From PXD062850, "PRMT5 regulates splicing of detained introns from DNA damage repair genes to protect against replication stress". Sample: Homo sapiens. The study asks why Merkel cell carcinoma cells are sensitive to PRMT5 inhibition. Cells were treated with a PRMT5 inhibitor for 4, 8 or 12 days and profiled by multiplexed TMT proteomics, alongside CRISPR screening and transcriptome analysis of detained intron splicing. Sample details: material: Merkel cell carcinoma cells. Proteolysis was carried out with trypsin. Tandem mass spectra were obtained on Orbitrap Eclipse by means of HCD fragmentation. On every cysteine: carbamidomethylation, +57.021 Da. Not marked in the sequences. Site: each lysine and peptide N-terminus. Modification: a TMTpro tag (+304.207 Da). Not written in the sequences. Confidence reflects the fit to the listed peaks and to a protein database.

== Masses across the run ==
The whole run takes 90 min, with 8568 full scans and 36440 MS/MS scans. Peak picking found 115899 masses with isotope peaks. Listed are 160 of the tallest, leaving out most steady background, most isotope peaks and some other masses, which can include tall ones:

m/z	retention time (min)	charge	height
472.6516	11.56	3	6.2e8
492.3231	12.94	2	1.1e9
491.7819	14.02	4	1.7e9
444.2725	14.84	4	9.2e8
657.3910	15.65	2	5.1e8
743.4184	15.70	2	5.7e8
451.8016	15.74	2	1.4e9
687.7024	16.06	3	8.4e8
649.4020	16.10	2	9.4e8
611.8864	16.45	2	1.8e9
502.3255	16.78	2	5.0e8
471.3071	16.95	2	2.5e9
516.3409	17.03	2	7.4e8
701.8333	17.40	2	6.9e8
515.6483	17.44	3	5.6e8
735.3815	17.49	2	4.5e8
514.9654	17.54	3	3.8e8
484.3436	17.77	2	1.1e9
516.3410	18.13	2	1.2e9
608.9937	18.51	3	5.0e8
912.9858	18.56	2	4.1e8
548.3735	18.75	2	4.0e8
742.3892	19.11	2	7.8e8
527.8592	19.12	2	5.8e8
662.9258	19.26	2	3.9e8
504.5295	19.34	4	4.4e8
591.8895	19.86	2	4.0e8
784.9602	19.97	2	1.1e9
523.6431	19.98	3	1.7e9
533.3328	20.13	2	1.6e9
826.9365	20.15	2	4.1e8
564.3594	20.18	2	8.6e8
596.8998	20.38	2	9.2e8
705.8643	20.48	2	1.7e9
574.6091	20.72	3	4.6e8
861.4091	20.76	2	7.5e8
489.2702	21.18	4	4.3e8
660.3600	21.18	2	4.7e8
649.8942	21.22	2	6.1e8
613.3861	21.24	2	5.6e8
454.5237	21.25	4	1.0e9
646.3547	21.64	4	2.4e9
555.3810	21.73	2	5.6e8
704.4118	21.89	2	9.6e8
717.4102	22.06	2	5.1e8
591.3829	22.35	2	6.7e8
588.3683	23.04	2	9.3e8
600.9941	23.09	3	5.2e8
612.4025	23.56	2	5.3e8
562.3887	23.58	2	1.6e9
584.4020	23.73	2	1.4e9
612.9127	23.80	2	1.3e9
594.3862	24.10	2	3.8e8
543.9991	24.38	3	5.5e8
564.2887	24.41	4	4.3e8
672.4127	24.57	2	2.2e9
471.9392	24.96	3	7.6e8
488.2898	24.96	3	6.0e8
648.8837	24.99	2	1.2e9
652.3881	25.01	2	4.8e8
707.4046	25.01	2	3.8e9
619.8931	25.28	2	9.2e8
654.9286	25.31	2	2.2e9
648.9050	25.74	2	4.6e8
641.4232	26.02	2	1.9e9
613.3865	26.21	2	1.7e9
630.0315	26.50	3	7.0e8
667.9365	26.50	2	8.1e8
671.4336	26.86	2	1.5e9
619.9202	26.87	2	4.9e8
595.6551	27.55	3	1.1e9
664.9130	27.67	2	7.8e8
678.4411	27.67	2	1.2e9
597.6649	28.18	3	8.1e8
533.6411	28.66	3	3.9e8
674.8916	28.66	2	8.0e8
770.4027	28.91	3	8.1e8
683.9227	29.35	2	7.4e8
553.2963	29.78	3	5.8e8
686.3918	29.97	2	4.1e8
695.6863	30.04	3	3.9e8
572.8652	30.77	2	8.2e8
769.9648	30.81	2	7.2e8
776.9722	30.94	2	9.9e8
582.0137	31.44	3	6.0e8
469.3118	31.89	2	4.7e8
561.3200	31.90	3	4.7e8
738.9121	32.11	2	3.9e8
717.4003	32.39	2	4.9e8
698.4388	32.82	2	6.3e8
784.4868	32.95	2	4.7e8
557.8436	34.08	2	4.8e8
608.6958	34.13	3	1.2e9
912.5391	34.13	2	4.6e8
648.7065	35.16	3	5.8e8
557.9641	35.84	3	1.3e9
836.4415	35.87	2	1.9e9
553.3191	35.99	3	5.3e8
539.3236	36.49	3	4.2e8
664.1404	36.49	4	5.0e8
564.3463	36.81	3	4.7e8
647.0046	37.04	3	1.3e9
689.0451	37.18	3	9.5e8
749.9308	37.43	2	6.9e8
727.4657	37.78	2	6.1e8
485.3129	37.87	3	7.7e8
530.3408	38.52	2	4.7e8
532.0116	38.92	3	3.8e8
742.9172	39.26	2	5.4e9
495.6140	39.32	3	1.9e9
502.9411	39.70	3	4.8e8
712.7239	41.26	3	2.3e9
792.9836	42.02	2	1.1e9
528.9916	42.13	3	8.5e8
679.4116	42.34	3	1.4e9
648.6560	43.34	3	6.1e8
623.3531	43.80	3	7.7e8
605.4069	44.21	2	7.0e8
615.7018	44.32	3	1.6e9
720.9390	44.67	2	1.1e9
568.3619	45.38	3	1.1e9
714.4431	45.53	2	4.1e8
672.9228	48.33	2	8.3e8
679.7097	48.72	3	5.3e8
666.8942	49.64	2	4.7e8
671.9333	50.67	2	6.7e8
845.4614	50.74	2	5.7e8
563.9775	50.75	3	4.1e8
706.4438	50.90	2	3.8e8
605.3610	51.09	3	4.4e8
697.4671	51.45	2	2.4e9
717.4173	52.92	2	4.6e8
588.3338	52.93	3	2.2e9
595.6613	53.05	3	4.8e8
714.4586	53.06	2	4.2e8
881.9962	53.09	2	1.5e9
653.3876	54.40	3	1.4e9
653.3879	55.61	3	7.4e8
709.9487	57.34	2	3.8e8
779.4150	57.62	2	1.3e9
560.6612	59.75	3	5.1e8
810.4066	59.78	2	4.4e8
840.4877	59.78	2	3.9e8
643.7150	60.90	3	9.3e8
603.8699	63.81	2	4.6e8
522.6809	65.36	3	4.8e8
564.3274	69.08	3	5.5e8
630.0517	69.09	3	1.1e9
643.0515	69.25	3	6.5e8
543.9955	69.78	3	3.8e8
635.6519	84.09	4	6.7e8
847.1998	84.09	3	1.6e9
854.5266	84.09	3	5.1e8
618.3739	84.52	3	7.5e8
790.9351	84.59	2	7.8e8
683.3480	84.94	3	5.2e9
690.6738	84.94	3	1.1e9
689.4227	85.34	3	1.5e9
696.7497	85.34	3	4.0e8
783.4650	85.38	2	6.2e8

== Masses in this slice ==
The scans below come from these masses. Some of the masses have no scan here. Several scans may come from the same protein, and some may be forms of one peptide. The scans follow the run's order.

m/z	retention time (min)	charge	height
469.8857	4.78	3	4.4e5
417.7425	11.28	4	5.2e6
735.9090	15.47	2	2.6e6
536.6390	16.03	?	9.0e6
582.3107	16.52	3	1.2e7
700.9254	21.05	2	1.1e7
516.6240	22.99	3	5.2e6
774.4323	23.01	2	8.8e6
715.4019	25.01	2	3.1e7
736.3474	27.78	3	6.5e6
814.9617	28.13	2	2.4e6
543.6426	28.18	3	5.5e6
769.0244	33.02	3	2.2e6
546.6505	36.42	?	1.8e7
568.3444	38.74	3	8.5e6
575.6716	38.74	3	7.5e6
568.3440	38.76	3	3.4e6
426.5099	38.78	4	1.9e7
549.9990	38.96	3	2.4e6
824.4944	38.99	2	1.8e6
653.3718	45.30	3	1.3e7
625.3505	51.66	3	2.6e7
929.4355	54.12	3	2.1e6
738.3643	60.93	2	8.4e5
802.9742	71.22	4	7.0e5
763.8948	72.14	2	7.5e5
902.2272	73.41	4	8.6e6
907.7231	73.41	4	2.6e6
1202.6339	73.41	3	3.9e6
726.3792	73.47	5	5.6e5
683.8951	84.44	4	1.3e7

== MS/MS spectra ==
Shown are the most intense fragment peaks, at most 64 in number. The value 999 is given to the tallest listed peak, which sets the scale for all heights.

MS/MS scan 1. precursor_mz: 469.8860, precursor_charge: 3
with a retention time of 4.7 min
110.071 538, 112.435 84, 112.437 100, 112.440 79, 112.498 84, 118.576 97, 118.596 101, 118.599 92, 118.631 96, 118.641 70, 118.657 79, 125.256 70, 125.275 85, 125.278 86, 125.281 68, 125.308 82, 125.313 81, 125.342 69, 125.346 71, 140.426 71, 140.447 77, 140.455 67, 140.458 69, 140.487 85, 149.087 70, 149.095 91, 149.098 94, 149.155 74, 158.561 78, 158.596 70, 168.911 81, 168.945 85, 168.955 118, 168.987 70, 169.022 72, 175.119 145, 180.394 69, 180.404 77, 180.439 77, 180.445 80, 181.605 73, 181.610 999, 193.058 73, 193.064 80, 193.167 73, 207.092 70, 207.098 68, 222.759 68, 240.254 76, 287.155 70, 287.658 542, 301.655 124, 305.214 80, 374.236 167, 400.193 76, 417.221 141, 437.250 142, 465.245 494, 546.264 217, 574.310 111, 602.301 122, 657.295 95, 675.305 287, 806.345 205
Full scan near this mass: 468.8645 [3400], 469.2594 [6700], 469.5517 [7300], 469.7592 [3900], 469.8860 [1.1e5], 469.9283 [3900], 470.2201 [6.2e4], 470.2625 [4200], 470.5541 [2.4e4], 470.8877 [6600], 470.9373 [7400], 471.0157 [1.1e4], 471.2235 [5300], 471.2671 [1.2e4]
Assignment: CHMEENQR
Confidence: 99%
Annotation: 110.071 is imm. H; 465.245 is b(1); 675.305 is y(5); 546.264 is y(4); 806.345 is y(6); 175.119 is y(1); 437.250 is a(1); 417.221 is y(3); 301.655 is b(2)²⁺; 602.301 is b(2); 574.310 is a(2); 657.295 is y(5)-H2O; 305.214 is whole tag; 400.193 is y(3)-NH3

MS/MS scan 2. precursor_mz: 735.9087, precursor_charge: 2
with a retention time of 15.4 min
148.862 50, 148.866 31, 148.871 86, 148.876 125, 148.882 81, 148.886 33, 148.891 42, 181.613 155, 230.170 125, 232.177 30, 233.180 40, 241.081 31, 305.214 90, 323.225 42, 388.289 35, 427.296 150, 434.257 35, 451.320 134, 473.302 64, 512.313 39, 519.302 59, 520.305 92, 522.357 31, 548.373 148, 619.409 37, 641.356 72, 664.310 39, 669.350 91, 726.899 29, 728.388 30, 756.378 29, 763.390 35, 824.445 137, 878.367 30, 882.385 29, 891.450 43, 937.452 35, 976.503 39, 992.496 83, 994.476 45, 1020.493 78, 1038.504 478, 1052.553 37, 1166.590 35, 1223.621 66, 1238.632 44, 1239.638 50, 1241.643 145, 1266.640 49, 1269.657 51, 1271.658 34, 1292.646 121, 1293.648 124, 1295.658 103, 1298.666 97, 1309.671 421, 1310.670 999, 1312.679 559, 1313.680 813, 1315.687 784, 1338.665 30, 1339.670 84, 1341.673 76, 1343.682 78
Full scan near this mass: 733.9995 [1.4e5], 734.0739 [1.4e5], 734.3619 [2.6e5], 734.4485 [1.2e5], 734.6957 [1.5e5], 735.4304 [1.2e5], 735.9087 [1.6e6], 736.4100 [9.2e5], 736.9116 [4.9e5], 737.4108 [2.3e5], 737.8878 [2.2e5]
Assignment: NVESYTK with a sodium ion in place of a proton (+21.982 Da) (unlocalised)
Confidence: 30%
Annotation: 451.320 is y(1); 669.350 is b(3); 305.214 is whole tag; 992.496 is a(6); 1020.493 is b(6); 641.356 is a(3); 1052.553 is y(6); 728.388 is a(4); 756.378 is b(4); 726.899 is prec-H2O²⁺

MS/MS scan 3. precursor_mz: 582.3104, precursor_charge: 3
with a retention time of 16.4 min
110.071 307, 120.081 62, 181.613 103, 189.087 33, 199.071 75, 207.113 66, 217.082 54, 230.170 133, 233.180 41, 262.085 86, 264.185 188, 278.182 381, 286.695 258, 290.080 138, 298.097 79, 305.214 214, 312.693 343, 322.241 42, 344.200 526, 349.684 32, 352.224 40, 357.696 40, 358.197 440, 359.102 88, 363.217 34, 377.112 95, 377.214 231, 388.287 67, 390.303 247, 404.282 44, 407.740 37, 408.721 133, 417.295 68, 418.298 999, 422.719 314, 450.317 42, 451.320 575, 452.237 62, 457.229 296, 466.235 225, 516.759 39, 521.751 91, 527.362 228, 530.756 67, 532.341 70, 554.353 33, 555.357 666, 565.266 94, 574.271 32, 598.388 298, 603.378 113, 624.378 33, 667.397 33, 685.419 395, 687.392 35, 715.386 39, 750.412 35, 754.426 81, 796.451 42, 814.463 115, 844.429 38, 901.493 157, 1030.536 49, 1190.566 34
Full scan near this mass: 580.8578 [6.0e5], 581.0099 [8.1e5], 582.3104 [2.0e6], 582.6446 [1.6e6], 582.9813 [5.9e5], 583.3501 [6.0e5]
Assignment: LHCESESFK
Confidence: 99%
Annotation: 418.298 is b(1); 555.357 is b(2); 451.320 is y(1); 358.197 is b(3)²⁺; 685.419 is y(3); 278.182 is b(2)²⁺; 422.719 is b(4)²⁺; 110.071 is imm. H; 598.388 is y(2); 457.229 is b(5)-H2O²⁺; 390.303 is a(1); 527.362 is a(2); 466.235 is b(5)²⁺; 305.214 is whole tag; 901.493 is y(5); 290.080 is internal CE; 814.463 is y(4); 377.112 is internal CES; 565.266 is b(7)-H2O²⁺; 521.751 is b(6)-H2O²⁺; 359.102 is internal CES-H2O; 262.085 is internal CE-CO; 298.097 is internal HC; 199.071 is internal ES-H2O; 530.756 is b(6)²⁺; 120.081 is imm. F; 217.082 is internal ES; 1030.536 is y(6); 796.451 is y(4)-H2O; 715.386 is b(3); 844.429 is b(4); 687.392 is a(3); 1190.566 is y(7); 189.087 is internal ES-CO; 574.271 is b(7)²⁺

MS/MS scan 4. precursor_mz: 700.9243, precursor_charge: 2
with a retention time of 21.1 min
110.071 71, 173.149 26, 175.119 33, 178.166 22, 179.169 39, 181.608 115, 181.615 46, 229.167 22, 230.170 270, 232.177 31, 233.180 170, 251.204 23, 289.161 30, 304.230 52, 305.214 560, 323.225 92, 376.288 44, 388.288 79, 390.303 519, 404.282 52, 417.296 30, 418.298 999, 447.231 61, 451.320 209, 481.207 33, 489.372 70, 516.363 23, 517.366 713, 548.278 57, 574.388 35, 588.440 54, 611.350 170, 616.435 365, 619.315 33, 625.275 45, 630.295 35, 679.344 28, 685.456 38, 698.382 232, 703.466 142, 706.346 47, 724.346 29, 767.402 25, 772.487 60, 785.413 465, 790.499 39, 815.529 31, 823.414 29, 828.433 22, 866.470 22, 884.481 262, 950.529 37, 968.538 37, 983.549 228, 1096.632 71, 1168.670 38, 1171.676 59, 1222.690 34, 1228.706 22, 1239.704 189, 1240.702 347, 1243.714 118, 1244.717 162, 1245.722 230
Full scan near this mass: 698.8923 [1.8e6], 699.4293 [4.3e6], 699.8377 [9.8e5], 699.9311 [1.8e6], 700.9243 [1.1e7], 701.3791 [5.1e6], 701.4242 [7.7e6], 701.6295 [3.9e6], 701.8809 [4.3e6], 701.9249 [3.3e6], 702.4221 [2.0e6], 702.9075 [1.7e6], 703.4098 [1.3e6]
Assignment: IVVSSCK
Confidence: 99%
Annotation: 418.298 is b(1); 517.366 is b(2); 305.214 is whole tag; 390.303 is a(1); 785.413 is y(4); 616.435 is b(3); 884.481 is y(5); 698.382 is y(3); 983.549 is y(6); 451.320 is y(1); 611.350 is y(2); 703.466 is b(4); 489.372 is a(2); 772.487 is b(5)-H2O; 588.440 is a(3); 790.499 is b(5); 685.456 is b(4)-H2O; 950.529 is b(6); 767.402 is y(4)-H2O; 866.470 is y(5)-H2O

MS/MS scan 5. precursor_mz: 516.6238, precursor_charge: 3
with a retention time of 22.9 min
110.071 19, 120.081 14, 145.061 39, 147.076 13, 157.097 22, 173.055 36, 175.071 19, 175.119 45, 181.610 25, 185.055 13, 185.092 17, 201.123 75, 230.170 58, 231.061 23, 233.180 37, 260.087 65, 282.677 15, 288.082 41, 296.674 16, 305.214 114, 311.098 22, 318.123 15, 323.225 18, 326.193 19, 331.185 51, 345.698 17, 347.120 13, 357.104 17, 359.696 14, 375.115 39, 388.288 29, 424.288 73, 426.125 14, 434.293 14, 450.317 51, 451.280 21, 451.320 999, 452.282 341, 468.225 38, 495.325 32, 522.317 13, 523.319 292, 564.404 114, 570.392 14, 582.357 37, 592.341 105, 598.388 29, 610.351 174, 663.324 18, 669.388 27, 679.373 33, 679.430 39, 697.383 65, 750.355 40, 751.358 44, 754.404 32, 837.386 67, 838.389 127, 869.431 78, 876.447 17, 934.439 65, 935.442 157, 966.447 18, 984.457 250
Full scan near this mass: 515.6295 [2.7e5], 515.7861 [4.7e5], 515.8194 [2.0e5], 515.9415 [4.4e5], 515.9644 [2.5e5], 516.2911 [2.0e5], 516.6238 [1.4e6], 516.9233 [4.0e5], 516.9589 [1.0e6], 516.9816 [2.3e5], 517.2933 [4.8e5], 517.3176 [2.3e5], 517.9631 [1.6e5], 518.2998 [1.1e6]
Assignment: FASSGDDIK
Confidence: 99%
Annotation: 451.320 is y(1); 452.282 is b(1); 523.319 is b(2); 984.457 is b(7); 610.351 is b(3); 305.214 is whole tag; 564.404 is y(2); 592.341 is b(3)-H2O; 869.431 is b(6); 424.288 is a(1); 260.087 is internal SGD; 697.383 is b(4); 288.082 is internal GDD; 145.061 is internal SG; 375.115 is internal SGDD; 679.430 is y(3); 582.357 is a(3); 173.055 is internal GD; 679.373 is b(4)-H2O; 754.404 is b(5); 495.325 is a(2); 669.388 is a(4); 231.061 is internal DD; 175.071 is internal SS; 966.447 is b(7)-H2O; 434.293 is y(1)-NH3; 120.081 is imm. F; 347.120 is internal SSGD; 147.076 is internal SS-CO

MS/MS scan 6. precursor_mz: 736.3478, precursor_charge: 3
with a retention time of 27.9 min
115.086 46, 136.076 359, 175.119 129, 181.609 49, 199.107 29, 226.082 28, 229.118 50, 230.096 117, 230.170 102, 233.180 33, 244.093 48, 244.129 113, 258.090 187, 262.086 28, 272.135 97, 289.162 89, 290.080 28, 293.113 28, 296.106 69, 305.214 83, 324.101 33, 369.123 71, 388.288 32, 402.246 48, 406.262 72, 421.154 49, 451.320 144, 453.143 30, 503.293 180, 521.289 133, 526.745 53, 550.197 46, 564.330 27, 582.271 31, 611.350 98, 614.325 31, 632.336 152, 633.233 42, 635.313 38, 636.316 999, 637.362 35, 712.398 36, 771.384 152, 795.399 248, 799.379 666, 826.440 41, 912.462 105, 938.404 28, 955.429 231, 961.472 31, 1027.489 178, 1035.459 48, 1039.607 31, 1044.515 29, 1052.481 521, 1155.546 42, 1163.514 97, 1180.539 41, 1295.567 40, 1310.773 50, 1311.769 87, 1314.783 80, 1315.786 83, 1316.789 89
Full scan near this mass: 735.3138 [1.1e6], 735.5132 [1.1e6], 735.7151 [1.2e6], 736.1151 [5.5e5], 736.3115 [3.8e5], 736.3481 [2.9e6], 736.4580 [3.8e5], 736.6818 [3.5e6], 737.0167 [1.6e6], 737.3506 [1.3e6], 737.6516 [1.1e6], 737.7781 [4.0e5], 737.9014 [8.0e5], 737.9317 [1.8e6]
Assignment: TDDYLDQPCYETINR
Confidence: 99%
Annotation: 636.316 is b(3); 799.379 is b(4); 1052.481 is y(8); 136.076 is imm. Y; 795.399 is y(6); 955.429 is y(7); 258.090 is internal PC; 503.293 is y(4); 1027.489 is b(6); 771.384 is a(4); 632.336 is y(5); 521.289 is b(2); 175.119 is y(1); 230.096 is internal PC-CO; 912.462 is b(5); 1163.514 is y(9)-NH3; 272.135 is y(2)-NH3; 289.162 is y(2); 305.214 is whole tag; 406.262 is b(1); 296.106 is internal CY-CO; 526.745 is y(8)²⁺; 229.118 is internal LD; 421.154 is internal PCY; 1035.459 is y(8)-NH3; 402.246 is y(3); 244.093 is internal DQ; 550.197 is internal PCYE; 1155.546 is b(7); 1180.539 is y(9); 1295.567 is y(10); 324.101 is internal CY; 614.325 is y(5)-H2O; 453.143 is internal CYE; 293.113 is internal YE; 938.404 is y(7)-NH3

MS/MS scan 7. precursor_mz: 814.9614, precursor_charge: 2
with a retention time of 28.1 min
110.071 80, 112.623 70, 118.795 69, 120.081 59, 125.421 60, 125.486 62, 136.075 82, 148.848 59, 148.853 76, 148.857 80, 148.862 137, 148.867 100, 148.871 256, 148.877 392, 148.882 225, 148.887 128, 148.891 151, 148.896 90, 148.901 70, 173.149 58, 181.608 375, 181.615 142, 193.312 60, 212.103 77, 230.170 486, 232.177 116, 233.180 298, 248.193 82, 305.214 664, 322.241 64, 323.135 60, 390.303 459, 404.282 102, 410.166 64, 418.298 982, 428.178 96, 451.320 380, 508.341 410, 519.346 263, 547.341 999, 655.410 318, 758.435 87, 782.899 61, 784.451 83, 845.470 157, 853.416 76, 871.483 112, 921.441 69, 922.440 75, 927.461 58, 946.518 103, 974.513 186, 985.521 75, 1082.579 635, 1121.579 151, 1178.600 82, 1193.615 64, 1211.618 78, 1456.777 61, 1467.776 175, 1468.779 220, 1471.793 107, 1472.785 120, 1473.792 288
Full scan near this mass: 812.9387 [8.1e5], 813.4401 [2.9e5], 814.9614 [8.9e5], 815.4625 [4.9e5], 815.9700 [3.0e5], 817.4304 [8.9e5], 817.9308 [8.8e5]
Assignment: LEPNSEFGK
Confidence: 99%
Annotation: 547.341 is b(2); 418.298 is b(1); 305.214 is whole tag; 1082.579 is y(7); 390.303 is a(1); 508.341 is y(2); 451.320 is y(1); 655.410 is y(3); 519.346 is a(2); 974.513 is b(6); 845.470 is b(5); 1121.579 is b(7); 871.483 is y(5); 946.518 is a(6); 428.178 is internal EPNS; 758.435 is b(4); 784.451 is y(4); 1178.600 is b(8); 1211.618 is y(8); 212.103 is internal PN; 985.521 is y(6); 1193.615 is y(8)-H2O; 120.081 is imm. F

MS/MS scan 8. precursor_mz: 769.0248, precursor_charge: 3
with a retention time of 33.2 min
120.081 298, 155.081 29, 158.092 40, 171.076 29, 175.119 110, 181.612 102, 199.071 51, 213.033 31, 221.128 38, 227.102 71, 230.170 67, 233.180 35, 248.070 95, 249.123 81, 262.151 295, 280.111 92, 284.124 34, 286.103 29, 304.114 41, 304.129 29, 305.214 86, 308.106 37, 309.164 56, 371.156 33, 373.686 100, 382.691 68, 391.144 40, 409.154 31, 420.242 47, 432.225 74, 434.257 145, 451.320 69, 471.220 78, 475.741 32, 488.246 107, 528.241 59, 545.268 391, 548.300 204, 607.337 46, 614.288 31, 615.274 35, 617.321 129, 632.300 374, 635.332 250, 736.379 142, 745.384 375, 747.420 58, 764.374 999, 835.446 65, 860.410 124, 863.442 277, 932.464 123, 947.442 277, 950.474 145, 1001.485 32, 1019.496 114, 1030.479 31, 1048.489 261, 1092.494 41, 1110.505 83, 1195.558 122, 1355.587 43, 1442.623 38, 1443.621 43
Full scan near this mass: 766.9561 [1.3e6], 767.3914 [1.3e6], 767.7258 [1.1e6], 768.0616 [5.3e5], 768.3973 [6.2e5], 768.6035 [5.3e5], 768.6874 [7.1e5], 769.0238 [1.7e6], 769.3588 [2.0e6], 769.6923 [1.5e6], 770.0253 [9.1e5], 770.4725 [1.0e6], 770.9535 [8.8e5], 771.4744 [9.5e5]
Assignment: ENSEVSCFTSDLSGPESR
Confidence: 99%
Annotation: 764.374 is b(4); 545.268 is y(5); 745.384 is y(7); 632.300 is y(6); 120.081 is imm. F; 262.151 is y(2); 863.442 is b(5); 947.442 is y(9); 1048.489 is y(10); 635.332 is b(3); 548.300 is b(2); 434.257 is b(1); 950.474 is b(6); 736.379 is a(4); 617.321 is b(3)-H2O; 860.410 is y(8); 932.464 is b(6)-H2O; 1195.558 is y(11); 175.119 is y(1); 488.246 is y(4); 248.070 is internal SC; 280.111 is internal CF-CO; 305.214 is whole tag; 1110.505 is b(7); 249.123 is internal FT; 471.220 is y(4)-NH3; 227.102 is internal PE; 835.446 is a(5); 528.241 is y(5)-NH3; 607.337 is a(3); 1355.587 is y(12); 1443.621 is y(13) M+1; 304.114 is internal TSD; 1092.494 is b(7)-H2O; 158.092 is y(1)-NH3; 391.144 is internal CFT-H2O; 221.128 is internal FT-CO; 1442.623 is y(13); 308.106 is internal CF; 615.274 is y(6)-NH3; 284.124 is internal GPE; 371.156 is internal SGPE; 614.288 is y(6)-H2O; 409.154 is internal CFT; 1030.479 is y(10)-H2O; 155.081 is internal GP; 286.103 is internal TSD-H2O

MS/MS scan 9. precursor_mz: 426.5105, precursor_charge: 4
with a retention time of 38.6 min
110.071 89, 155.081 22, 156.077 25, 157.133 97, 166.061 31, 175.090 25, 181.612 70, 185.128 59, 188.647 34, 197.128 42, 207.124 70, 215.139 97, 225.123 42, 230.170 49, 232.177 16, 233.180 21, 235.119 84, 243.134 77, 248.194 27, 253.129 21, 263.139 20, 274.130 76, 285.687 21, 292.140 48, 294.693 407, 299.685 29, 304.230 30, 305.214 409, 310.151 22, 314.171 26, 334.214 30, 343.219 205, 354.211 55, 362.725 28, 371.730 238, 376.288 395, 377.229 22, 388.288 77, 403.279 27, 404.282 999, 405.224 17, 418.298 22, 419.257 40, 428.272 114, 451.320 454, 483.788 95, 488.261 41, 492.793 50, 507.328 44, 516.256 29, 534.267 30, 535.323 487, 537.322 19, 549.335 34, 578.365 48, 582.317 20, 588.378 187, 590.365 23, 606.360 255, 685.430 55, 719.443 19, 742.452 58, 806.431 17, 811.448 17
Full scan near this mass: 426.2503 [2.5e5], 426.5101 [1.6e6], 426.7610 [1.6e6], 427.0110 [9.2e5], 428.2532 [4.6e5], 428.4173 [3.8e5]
Assignment: VMALELGPHK
Confidence: 99%
Annotation: 404.282 is b(1); 535.323 is b(2); 451.320 is y(1); 305.214 is whole tag; 294.693 is y(2)²⁺; 376.288 is a(1); 606.360 is b(3); 371.730 is y(4)²⁺; 343.219 is y(3)²⁺; 588.378 is y(2); 428.272 is y(5)²⁺; 215.139 is internal LE-CO; 157.133 is internal AL-CO; 483.788 is y(6)-H2O²⁺; 110.071 is imm. H; 235.119 is internal PH; 243.134 is internal LE; 207.124 is internal PH-CO; 185.128 is internal AL; 742.452 is y(4); 685.430 is y(3); 492.793 is y(6)²⁺; 292.140 is internal GPH; 578.365 is a(3); 507.328 is a(2); 225.123 is internal LE-H2O; 549.335 is y(7)²⁺; 314.171 is internal ALE; 155.081 is internal GP; 719.443 is b(4); 405.224 is internal LGPH

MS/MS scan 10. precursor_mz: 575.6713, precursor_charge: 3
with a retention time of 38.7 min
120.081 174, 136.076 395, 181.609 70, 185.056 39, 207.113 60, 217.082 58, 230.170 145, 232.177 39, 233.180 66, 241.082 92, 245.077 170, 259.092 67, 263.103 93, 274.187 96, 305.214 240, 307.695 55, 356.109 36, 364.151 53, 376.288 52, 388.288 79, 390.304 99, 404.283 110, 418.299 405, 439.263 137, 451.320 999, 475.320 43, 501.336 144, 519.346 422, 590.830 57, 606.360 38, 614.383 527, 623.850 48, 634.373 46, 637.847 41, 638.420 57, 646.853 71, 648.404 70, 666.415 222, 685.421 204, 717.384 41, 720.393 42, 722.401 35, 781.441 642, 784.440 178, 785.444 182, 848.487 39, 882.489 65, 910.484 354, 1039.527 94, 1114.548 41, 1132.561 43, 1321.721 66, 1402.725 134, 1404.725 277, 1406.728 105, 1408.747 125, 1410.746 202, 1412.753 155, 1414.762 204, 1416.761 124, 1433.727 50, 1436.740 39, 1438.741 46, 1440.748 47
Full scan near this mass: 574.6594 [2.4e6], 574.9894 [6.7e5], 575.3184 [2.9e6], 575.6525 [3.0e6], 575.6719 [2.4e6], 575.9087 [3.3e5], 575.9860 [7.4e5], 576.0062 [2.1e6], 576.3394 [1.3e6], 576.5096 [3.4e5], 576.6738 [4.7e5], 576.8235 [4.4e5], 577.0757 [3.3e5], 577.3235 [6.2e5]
Assignment: unknown

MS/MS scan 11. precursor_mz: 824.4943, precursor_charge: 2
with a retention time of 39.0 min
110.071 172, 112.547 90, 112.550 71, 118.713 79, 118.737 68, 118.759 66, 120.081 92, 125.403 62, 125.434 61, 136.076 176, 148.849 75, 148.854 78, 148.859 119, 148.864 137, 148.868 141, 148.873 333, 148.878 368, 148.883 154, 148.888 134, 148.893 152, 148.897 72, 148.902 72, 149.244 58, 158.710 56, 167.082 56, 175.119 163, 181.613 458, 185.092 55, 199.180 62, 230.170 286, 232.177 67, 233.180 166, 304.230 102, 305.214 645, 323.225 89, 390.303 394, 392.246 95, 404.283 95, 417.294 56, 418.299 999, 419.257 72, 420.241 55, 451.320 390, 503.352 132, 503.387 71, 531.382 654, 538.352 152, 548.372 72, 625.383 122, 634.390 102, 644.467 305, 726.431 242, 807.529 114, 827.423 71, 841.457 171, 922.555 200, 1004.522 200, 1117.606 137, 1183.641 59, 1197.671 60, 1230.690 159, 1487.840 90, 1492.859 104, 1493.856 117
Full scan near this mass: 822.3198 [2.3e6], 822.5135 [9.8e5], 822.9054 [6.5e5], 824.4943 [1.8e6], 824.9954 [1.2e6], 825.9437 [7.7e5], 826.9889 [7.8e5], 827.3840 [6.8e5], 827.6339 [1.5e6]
Assignment: IILYDTSSK
Confidence: 99%
Annotation: 418.299 is b(1); 531.382 is b(2); 305.214 is whole tag; 390.303 is a(1); 451.320 is y(1); 644.467 is b(3); 726.431 is y(4); 922.555 is b(5); 1004.522 is y(6); 136.076 is imm. Y; 841.457 is y(5); 1230.690 is y(8); 538.352 is y(2); 1117.606 is y(7); 625.383 is y(3); 807.529 is b(4); 503.387 is a(2); 1197.671 is b(8)

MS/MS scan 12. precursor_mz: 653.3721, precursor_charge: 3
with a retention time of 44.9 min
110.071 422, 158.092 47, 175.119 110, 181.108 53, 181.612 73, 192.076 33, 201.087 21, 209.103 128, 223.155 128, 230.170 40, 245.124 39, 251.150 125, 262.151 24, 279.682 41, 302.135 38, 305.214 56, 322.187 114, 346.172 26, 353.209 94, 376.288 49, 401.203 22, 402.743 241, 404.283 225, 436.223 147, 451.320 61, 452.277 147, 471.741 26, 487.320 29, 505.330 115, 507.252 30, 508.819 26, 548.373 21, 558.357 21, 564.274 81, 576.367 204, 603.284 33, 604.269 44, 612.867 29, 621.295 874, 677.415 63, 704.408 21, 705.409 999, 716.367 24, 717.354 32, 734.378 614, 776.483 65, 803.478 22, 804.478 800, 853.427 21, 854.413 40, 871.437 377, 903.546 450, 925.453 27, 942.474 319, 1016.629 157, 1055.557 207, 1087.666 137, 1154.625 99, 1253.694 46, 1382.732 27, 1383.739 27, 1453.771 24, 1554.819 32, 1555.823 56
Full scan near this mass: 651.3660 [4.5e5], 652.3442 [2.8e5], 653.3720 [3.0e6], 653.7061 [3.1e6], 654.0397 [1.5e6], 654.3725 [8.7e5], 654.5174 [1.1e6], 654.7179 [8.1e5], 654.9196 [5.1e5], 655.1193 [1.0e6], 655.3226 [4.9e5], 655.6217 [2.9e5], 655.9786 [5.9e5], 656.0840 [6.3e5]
Assignment: VTAEVVLAHLGGGSTSR
Confidence: 99%
Annotation: 705.409 is b(4); 621.295 is y(7); 804.478 is b(5); 734.378 is y(8); 903.546 is b(6); 110.071 is imm. H; 871.437 is y(9); 942.474 is y(10); 404.283 is b(1); 1055.557 is y(11); 576.367 is b(3); 1016.629 is b(7); 436.223 is y(9)²⁺; 1087.666 is b(8); 223.155 is internal HL-CO; 209.103 is internal AH; 251.150 is internal HL; 505.330 is b(2); 322.187 is internal LAH; 175.119 is y(1); 1154.625 is y(12); 564.274 is y(6); 776.483 is a(5); 677.415 is a(4); 305.214 is whole tag; 1555.823 is y(16) M+1; 181.108 is internal AH-CO; 376.288 is a(1); 158.092 is y(1)-NH3; 1253.694 is y(13); 604.269 is y(7)-NH3; 854.413 is y(9)-NH3; 245.124 is y(2)-NH3; 302.135 is internal TAE; 603.284 is y(7)-H2O; 717.354 is y(8)-NH3; 1554.819 is y(16); 507.252 is y(5); 612.867 is b(9)²⁺; 487.320 is b(2)-H2O; 1383.739 is y(14) M+1; 925.453 is y(10)-NH3; 1382.732 is y(14); 471.741 is y(10)²⁺; 346.172 is y(3)-NH3; 716.367 is y(8)-H2O; 262.151 is y(2); 1453.771 is y(15); 401.203 is internal TAEV; 548.373 is a(3); 853.427 is y(9)-H2O; 201.087 is internal AE; 558.357 is b(3)-H2O

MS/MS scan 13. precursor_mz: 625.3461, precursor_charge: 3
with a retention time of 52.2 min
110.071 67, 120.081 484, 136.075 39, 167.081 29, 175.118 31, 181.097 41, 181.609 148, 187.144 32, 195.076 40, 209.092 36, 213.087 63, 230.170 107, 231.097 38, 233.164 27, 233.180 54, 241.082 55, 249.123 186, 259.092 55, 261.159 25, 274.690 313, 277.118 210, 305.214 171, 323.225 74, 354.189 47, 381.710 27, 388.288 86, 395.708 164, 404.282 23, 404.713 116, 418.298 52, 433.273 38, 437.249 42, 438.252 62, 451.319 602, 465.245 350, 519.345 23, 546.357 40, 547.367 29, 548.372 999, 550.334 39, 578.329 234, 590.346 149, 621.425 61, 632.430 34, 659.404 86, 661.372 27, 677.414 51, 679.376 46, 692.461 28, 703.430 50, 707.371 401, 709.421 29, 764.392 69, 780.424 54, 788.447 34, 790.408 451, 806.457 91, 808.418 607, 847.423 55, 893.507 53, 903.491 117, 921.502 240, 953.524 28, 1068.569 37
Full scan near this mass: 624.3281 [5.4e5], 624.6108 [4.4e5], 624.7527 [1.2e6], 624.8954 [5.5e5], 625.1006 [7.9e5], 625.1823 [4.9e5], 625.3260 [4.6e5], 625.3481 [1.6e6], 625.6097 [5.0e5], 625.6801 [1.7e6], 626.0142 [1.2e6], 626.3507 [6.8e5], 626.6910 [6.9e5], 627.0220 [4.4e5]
Assignment: CLETIFEEPK
Confidence: 99%
Annotation: 548.372 is y(2); 808.418 is b(4); 451.319 is y(1); 120.081 is imm. F; 790.408 is b(4)-H2O; 707.371 is b(3); 465.245 is b(1); 274.690 is y(2)²⁺; 921.502 is b(5); 578.329 is b(2); 277.118 is internal FE; 249.123 is internal FE-CO; 305.214 is whole tag; 903.491 is b(5)-H2O; 806.457 is y(4); 659.404 is y(3)-H2O; 213.087 is internal ET-H2O; 259.092 is internal EE; 241.082 is internal EE-H2O; 780.424 is a(4); 893.507 is a(5); 677.414 is y(3); 679.376 is a(3); 437.249 is a(1); 550.334 is a(2); 231.097 is internal ET; 1068.569 is b(6); 788.447 is y(4)-H2O; 953.524 is y(5); 233.164 is internal IF-CO; 261.159 is internal IF

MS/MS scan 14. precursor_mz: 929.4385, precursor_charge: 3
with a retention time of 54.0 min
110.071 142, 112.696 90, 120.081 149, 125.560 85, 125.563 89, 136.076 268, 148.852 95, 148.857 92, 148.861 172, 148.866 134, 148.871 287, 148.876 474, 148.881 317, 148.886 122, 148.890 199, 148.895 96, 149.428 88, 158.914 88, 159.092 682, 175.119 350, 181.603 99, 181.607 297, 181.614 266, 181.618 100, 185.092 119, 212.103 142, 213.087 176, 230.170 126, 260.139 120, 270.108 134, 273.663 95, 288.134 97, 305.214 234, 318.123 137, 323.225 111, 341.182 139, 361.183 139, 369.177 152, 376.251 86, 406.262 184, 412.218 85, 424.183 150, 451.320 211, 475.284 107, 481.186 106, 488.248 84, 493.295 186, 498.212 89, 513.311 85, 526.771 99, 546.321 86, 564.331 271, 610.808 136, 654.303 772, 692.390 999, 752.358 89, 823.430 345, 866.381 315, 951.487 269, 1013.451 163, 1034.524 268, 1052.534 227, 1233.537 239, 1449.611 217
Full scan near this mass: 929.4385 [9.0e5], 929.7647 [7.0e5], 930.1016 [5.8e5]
Assignment: TSAQMQTWVSEGYFPDGVYCR
Confidence: 99%
Annotation: 692.390 is b(4); 654.303 is y(5); 159.092 is imm. W; 175.119 is y(1); 823.430 is b(5); 866.381 is y(7); 564.331 is b(3); 951.487 is b(6); 136.076 is imm. Y; 1034.524 is b(7)-H2O; 1233.537 is y(10); 305.214 is whole tag; 1052.534 is b(7); 1449.611 is y(12); 493.295 is b(2); 406.262 is b(1); 213.087 is internal PD; 1013.451 is y(8); 369.177 is internal PDGV; 120.081 is imm. F; 318.123 is y(2)-NH3; 270.108 is internal PDG; 260.139 is internal TW-CO; 185.092 is internal PD-CO; 475.284 is b(2)-H2O; 481.186 is y(3)-NH3; 288.134 is internal TW; 498.212 is y(3); 546.321 is b(3)-H2O

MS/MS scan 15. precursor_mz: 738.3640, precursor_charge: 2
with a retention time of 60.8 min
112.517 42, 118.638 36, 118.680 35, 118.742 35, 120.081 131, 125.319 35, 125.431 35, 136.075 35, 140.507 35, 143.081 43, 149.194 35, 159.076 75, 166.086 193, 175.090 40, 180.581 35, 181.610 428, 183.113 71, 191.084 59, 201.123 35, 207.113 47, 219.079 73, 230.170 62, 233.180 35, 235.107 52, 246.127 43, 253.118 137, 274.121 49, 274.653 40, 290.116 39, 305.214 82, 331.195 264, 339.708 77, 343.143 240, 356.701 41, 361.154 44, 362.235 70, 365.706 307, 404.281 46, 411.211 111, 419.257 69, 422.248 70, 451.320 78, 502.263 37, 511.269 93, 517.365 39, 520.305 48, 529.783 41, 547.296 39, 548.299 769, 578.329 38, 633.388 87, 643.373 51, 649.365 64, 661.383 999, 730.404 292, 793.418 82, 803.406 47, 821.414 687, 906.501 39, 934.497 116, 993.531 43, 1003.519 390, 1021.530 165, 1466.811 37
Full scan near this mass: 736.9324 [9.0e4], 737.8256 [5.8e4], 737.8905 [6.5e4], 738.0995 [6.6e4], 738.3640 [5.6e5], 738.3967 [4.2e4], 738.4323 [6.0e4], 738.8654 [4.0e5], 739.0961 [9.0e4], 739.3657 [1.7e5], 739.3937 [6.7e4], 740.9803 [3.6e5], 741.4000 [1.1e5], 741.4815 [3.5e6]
Assignment: GGELCLSMASF
Confidence: 99%
Annotation: 661.383 is b(4); 548.299 is b(3); 821.414 is b(5); 1003.519 is b(7)-H2O; 343.143 is internal CLS-H2O; 166.086 is y(1); 1021.530 is b(7); 253.118 is y(2); 120.081 is imm. F; 934.497 is b(6); 633.388 is a(4); 305.214 is whole tag; 793.418 is a(5); 159.076 is internal AS; 219.079 is internal SM; 183.113 is internal LS-H2O; 362.235 is b(1); 419.257 is b(2); 191.084 is internal SM-CO; 235.107 is y(2)-H2O; 643.373 is b(4)-H2O; 274.121 is internal LC; 520.305 is a(3); 803.406 is b(5)-H2O; 361.154 is internal CLS; 246.127 is internal LC-CO; 993.531 is a(7); 290.116 is internal SMA; 906.501 is a(6); 201.123 is internal LS

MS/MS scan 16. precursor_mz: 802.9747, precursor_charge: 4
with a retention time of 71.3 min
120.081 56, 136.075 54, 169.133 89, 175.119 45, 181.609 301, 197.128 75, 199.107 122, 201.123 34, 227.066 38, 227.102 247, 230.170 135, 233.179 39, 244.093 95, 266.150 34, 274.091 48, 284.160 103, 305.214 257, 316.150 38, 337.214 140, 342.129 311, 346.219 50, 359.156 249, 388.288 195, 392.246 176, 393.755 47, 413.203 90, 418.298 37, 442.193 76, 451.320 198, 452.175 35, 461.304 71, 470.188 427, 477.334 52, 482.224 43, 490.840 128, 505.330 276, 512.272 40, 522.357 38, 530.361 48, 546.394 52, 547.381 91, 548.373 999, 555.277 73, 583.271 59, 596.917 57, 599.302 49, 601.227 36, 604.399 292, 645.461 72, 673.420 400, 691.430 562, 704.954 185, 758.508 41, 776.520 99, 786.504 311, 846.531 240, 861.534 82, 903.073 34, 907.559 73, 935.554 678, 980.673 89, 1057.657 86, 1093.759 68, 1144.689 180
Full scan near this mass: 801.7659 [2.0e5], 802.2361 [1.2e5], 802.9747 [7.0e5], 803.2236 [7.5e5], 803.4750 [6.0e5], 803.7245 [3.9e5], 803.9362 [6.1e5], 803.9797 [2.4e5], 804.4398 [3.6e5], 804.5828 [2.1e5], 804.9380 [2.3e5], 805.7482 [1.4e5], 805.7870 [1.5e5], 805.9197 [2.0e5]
Assignment: SIVSLMPEDQISPVSEVLKPK
Confidence: 99%
Annotation: 548.373 is y(2); 935.554 is b(6); 691.430 is b(4); 470.188 is internal PEDQ; 673.420 is b(4)-H2O; 342.129 is internal PED; 786.504 is b(5)-H2O; 604.399 is b(3); 505.330 is b(2); 305.214 is whole tag; 227.102 is internal PE; 846.531 is y(10)²⁺; 451.320 is y(1); 704.954 is y(7)²⁺; 392.246 is b(1); 490.840 is y(3)²⁺; 199.107 is internal PE-CO; 284.160 is internal SPV; 244.093 is internal DQ; 547.381 is y(4)²⁺; 413.203 is internal PVSE; 169.133 is internal PV-CO; 980.673 is y(3); 197.128 is internal PV; 907.559 is a(6); 645.461 is internal VLK; 1093.759 is y(4); 583.271 is internal PEDQI; 596.917 is y(5)²⁺; 546.394 is internal LK; 477.334 is a(2); 530.361 is y(2)-H2O; 512.272 is internal PVSEV; 316.150 is internal VSE; 266.150 is internal SPV-H2O; 903.073 is y(11)²⁺; 201.123 is internal SL

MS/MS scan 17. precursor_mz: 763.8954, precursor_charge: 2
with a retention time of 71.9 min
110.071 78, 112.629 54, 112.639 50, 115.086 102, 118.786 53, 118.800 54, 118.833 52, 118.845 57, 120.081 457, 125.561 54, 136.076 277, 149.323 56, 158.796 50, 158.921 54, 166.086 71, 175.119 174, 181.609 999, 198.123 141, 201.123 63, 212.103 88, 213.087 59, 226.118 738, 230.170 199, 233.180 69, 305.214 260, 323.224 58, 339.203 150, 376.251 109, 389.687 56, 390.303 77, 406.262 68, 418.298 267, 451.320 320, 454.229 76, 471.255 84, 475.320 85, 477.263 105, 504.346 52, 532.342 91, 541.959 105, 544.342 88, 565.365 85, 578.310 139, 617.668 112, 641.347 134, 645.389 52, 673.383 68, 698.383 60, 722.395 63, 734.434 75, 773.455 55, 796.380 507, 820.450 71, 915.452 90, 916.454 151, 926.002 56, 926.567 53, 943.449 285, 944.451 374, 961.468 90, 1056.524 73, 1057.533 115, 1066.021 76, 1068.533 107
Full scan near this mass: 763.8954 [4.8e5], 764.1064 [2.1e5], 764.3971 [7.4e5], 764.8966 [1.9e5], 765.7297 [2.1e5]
Assignment: GDGFDFLPQLN
Confidence: 45%
Annotation: 796.380 is b(5); 120.081 is imm. F; 943.449 is b(6); 305.214 is whole tag; 477.263 is b(2); 915.452 is a(6); 471.255 is y(4); 454.229 is y(4)-NH3; 1056.524 is b(7)

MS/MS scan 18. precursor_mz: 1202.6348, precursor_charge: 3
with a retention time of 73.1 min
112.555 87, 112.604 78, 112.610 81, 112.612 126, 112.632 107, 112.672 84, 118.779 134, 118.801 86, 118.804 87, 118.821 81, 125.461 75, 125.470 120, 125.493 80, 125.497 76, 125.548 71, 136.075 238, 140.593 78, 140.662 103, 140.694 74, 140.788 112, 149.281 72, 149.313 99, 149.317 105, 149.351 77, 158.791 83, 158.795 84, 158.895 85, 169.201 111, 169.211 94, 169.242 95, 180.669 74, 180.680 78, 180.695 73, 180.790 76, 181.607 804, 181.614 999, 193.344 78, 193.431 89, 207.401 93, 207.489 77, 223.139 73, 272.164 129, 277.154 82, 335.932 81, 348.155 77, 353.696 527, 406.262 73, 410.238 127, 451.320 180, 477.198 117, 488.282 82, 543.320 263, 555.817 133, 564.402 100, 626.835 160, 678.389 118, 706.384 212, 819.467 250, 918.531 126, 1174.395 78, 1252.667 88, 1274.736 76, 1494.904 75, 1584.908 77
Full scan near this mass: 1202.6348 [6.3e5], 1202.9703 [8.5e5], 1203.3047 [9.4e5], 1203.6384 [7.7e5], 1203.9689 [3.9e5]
Assignment: THYIVGYNLPSYEYLYNLGDQYALK
Confidence: 90%
Annotation: 353.696 is b(3)²⁺; 543.320 is b(2); 819.467 is b(4); 136.075 is imm. Y; 706.384 is b(3); 451.320 is y(1); 626.835 is b(8)²⁺; 272.164 is b(2)²⁺; 410.238 is b(4)²⁺; 918.531 is b(5); 678.389 is a(3); 477.198 is internal PSYE; 564.402 is y(2); 1252.667 is b(8); 488.282 is b(6)²⁺; 348.155 is internal PSY; 406.262 is b(1)

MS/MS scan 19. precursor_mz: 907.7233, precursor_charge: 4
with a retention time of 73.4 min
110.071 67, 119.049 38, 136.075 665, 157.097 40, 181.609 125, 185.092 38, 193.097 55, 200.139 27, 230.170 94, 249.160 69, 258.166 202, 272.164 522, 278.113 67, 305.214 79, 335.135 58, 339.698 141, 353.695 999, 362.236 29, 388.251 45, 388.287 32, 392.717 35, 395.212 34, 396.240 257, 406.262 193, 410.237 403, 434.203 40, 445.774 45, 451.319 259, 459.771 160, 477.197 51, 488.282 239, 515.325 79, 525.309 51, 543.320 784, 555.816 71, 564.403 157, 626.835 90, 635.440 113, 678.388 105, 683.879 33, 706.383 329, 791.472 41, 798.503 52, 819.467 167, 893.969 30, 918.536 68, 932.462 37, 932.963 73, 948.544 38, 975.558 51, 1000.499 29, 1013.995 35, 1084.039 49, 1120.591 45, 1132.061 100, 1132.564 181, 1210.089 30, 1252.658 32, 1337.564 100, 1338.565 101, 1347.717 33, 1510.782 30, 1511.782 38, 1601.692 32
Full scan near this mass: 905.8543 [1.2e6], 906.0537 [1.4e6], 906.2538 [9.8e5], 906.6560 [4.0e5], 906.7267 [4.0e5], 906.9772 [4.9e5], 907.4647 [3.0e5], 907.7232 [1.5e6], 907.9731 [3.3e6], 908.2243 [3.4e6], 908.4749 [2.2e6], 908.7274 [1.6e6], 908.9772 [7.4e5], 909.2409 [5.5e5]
Against scan 18, the neutral mass is about 21.98 Da heavier. Recurring here: scan 18's b(4), b(4)²⁺, b(5), b(6)²⁺, b(8), b(8)²⁺, y(1) and y(2).
Assignment: THYIVGYNLPSYEYLYNLGDQYALK with a sodium ion in place of a proton (+21.982 Da); the site is not settled
Confidence: 90%
Annotation: 353.695 is b(3)²⁺; 543.320 is b(2); 136.075 is imm. Y; 272.164 is b(2)²⁺; 410.237 is b(4)²⁺; 706.383 is b(3); 451.319 is y(1); 488.282 is b(6)²⁺; 406.262 is b(1); 1132.564 is b(16)-NH3²⁺; 819.467 is b(4); 459.771 is b(5)²⁺; 564.403 is y(2); 635.440 is y(3); 678.388 is a(3); 1132.061 is y(16)²⁺; 626.835 is b(8)²⁺; 305.214 is whole tag; 515.325 is a(2); 918.536 is b(5); 110.071 is imm. H; 278.113 is internal YN; 335.135 is internal GYN; 798.503 is y(4); 477.197 is internal PSYE; 525.309 is b(2)-H2O; 975.558 is b(6); 1120.591 is y(7); 791.472 is a(4); 157.097 is internal VG; 434.203 is internal VGYN; 1511.782 is y(10) M+1; 185.092 is internal PS; 1347.717 is y(9); 1252.658 is b(8); 1510.782 is y(10); 893.969 is y(12)²⁺

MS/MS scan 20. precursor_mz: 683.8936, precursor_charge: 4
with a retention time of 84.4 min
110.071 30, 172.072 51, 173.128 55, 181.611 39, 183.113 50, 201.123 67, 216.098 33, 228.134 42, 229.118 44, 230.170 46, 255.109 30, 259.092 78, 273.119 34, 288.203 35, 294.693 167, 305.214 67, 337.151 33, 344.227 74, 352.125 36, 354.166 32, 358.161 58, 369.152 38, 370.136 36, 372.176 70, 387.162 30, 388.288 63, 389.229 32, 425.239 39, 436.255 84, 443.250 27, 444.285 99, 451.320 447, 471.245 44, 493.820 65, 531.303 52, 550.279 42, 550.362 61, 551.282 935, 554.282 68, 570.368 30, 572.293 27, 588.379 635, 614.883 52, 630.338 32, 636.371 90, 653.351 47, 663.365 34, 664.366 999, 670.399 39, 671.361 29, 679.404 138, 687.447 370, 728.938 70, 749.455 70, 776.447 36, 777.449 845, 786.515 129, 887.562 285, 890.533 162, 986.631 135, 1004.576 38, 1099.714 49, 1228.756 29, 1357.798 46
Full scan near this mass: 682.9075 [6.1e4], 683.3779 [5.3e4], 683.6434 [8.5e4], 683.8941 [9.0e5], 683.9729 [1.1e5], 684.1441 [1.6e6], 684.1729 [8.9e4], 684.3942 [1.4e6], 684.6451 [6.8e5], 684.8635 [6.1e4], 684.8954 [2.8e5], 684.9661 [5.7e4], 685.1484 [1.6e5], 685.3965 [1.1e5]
Assignment: MDILLNGNTVEELVTVVHK
Confidence: 99%
Annotation: 664.366 is b(3); 551.282 is b(2); 777.449 is b(4); 588.379 is y(2); 451.320 is y(1); 687.447 is y(3); 887.562 is y(5); 294.693 is y(2)²⁺; 890.533 is b(5); 679.404 is y(9)²⁺; 986.631 is y(6); 786.515 is y(4); 444.285 is y(5)²⁺; 636.371 is a(3); 436.255 is b(1); 259.092 is internal EE; 344.227 is y(3)²⁺; 372.176 is internal EEL; 749.455 is a(4); 728.938 is y(10)²⁺; 201.123 is internal TV; 305.214 is whole tag; 493.820 is y(6)²⁺; 550.362 is y(7)²⁺; 358.161 is internal VEE; 173.128 is internal TV-CO; 614.883 is y(8)²⁺; 172.072 is internal NG; 183.113 is internal TV-H2O; 1099.714 is y(7); 1357.798 is y(9); 229.118 is internal DI; 471.245 is internal VEEL; 228.134 is internal LN; 670.399 is y(9)-H2O²⁺; 1004.576 is b(6); 273.119 is internal GNT; 216.098 is internal NT; 354.166 is internal EEL-H2O; 255.109 is internal GNT-H2O; 110.071 is imm. H; 570.368 is y(2)-H2O; 387.162 is internal NGNT; 1228.756 is y(8); 443.250 is internal ELVT

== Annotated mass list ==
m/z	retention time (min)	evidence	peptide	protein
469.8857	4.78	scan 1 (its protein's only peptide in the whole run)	CHMEENQR	RMDN3 (rests on one peptide)
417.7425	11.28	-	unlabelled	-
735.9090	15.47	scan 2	NVESYTK, carrying a sodium ion in place of a proton (+21.982 Da) at an undetermined site (only a guess)	RPN1, if the peptide is right
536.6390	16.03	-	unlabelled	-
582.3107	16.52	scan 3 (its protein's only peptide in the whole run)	LHCESESFK	POLR2H (rests on one peptide)
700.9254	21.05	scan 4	IVVSSCK	NEDD1
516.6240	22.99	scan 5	FASSGDDIK	NEDD1
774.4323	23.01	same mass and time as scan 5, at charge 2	FASSGDDIK	NEDD1
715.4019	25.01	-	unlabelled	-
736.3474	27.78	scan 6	TDDYLDQPCYETINR	GDI2
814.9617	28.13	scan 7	LEPNSEFGK	PRR14L
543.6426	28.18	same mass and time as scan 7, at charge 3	LEPNSEFGK	PRR14L
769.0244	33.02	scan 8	ENSEVSCFTSDLSGPESR	PRR14L
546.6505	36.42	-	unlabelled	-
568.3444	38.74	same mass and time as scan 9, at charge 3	VMALELGPHK	DCXR
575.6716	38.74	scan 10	unlabelled	-
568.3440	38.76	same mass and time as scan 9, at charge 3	VMALELGPHK	DCXR
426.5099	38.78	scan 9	VMALELGPHK	DCXR
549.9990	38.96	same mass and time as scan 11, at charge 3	IILYDTSSK	NEDD1
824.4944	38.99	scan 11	IILYDTSSK	NEDD1
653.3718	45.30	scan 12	VTAEVVLAHLGGGSTSR	RPN1
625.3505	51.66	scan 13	CLETIFEEPK	PRR14L
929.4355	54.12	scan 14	TSAQMQTWVSEGYFPDGVYCR	CD2BP2
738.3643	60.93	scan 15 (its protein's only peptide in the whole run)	GGELCLSMASF	ACOT1 (or a close relative) (rests on one peptide)
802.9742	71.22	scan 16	SIVSLMPEDQISPVSEVLKPK	PRR14L
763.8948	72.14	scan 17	GDGFDFLPQLN (only a guess)	NEDD1, if the peptide is right
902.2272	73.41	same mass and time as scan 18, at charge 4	THYIVGYNLPSYEYLYNLGDQYALK	RPN1
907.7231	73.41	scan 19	THYIVGYNLPSYEYLYNLGDQYALK with a sodium ion in place of a proton (+21.982 Da); the site is not settled	RPN1
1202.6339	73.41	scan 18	THYIVGYNLPSYEYLYNLGDQYALK	RPN1
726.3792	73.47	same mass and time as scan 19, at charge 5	THYIVGYNLPSYEYLYNLGDQYALK with a sodium ion in place of a proton (+21.982 Da); the site is not settled	RPN1
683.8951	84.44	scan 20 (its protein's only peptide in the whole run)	MDILLNGNTVEELVTVVHK	GUF1 (rests on one peptide)

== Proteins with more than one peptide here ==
- Scans 4, 5 and 11: 3 peptides of Protein NEDD1 (NEDD1, Q8NHV4). These scans cover residues 7-15, 59-65 and 231-239 of its 660 residues. Scan 17 may belong here too.
- Scans 7, 8, 13 and 16: 4 peptides of Protein PRR14L (PRR14L, Q5THK1). These scans cover residues 338-355, 571-591, 1202-1210 and 2061-2070 of its 2151 residues.
- Scans 12, 18 and 19: 2 peptides of Dolichyl-diphosphooligosaccharide--protein glycosyltransferase subunit 1 (RPN1, P04843). These scans cover residues 49-65 and 328-352 of its 607 residues. Scan 2 may belong here too.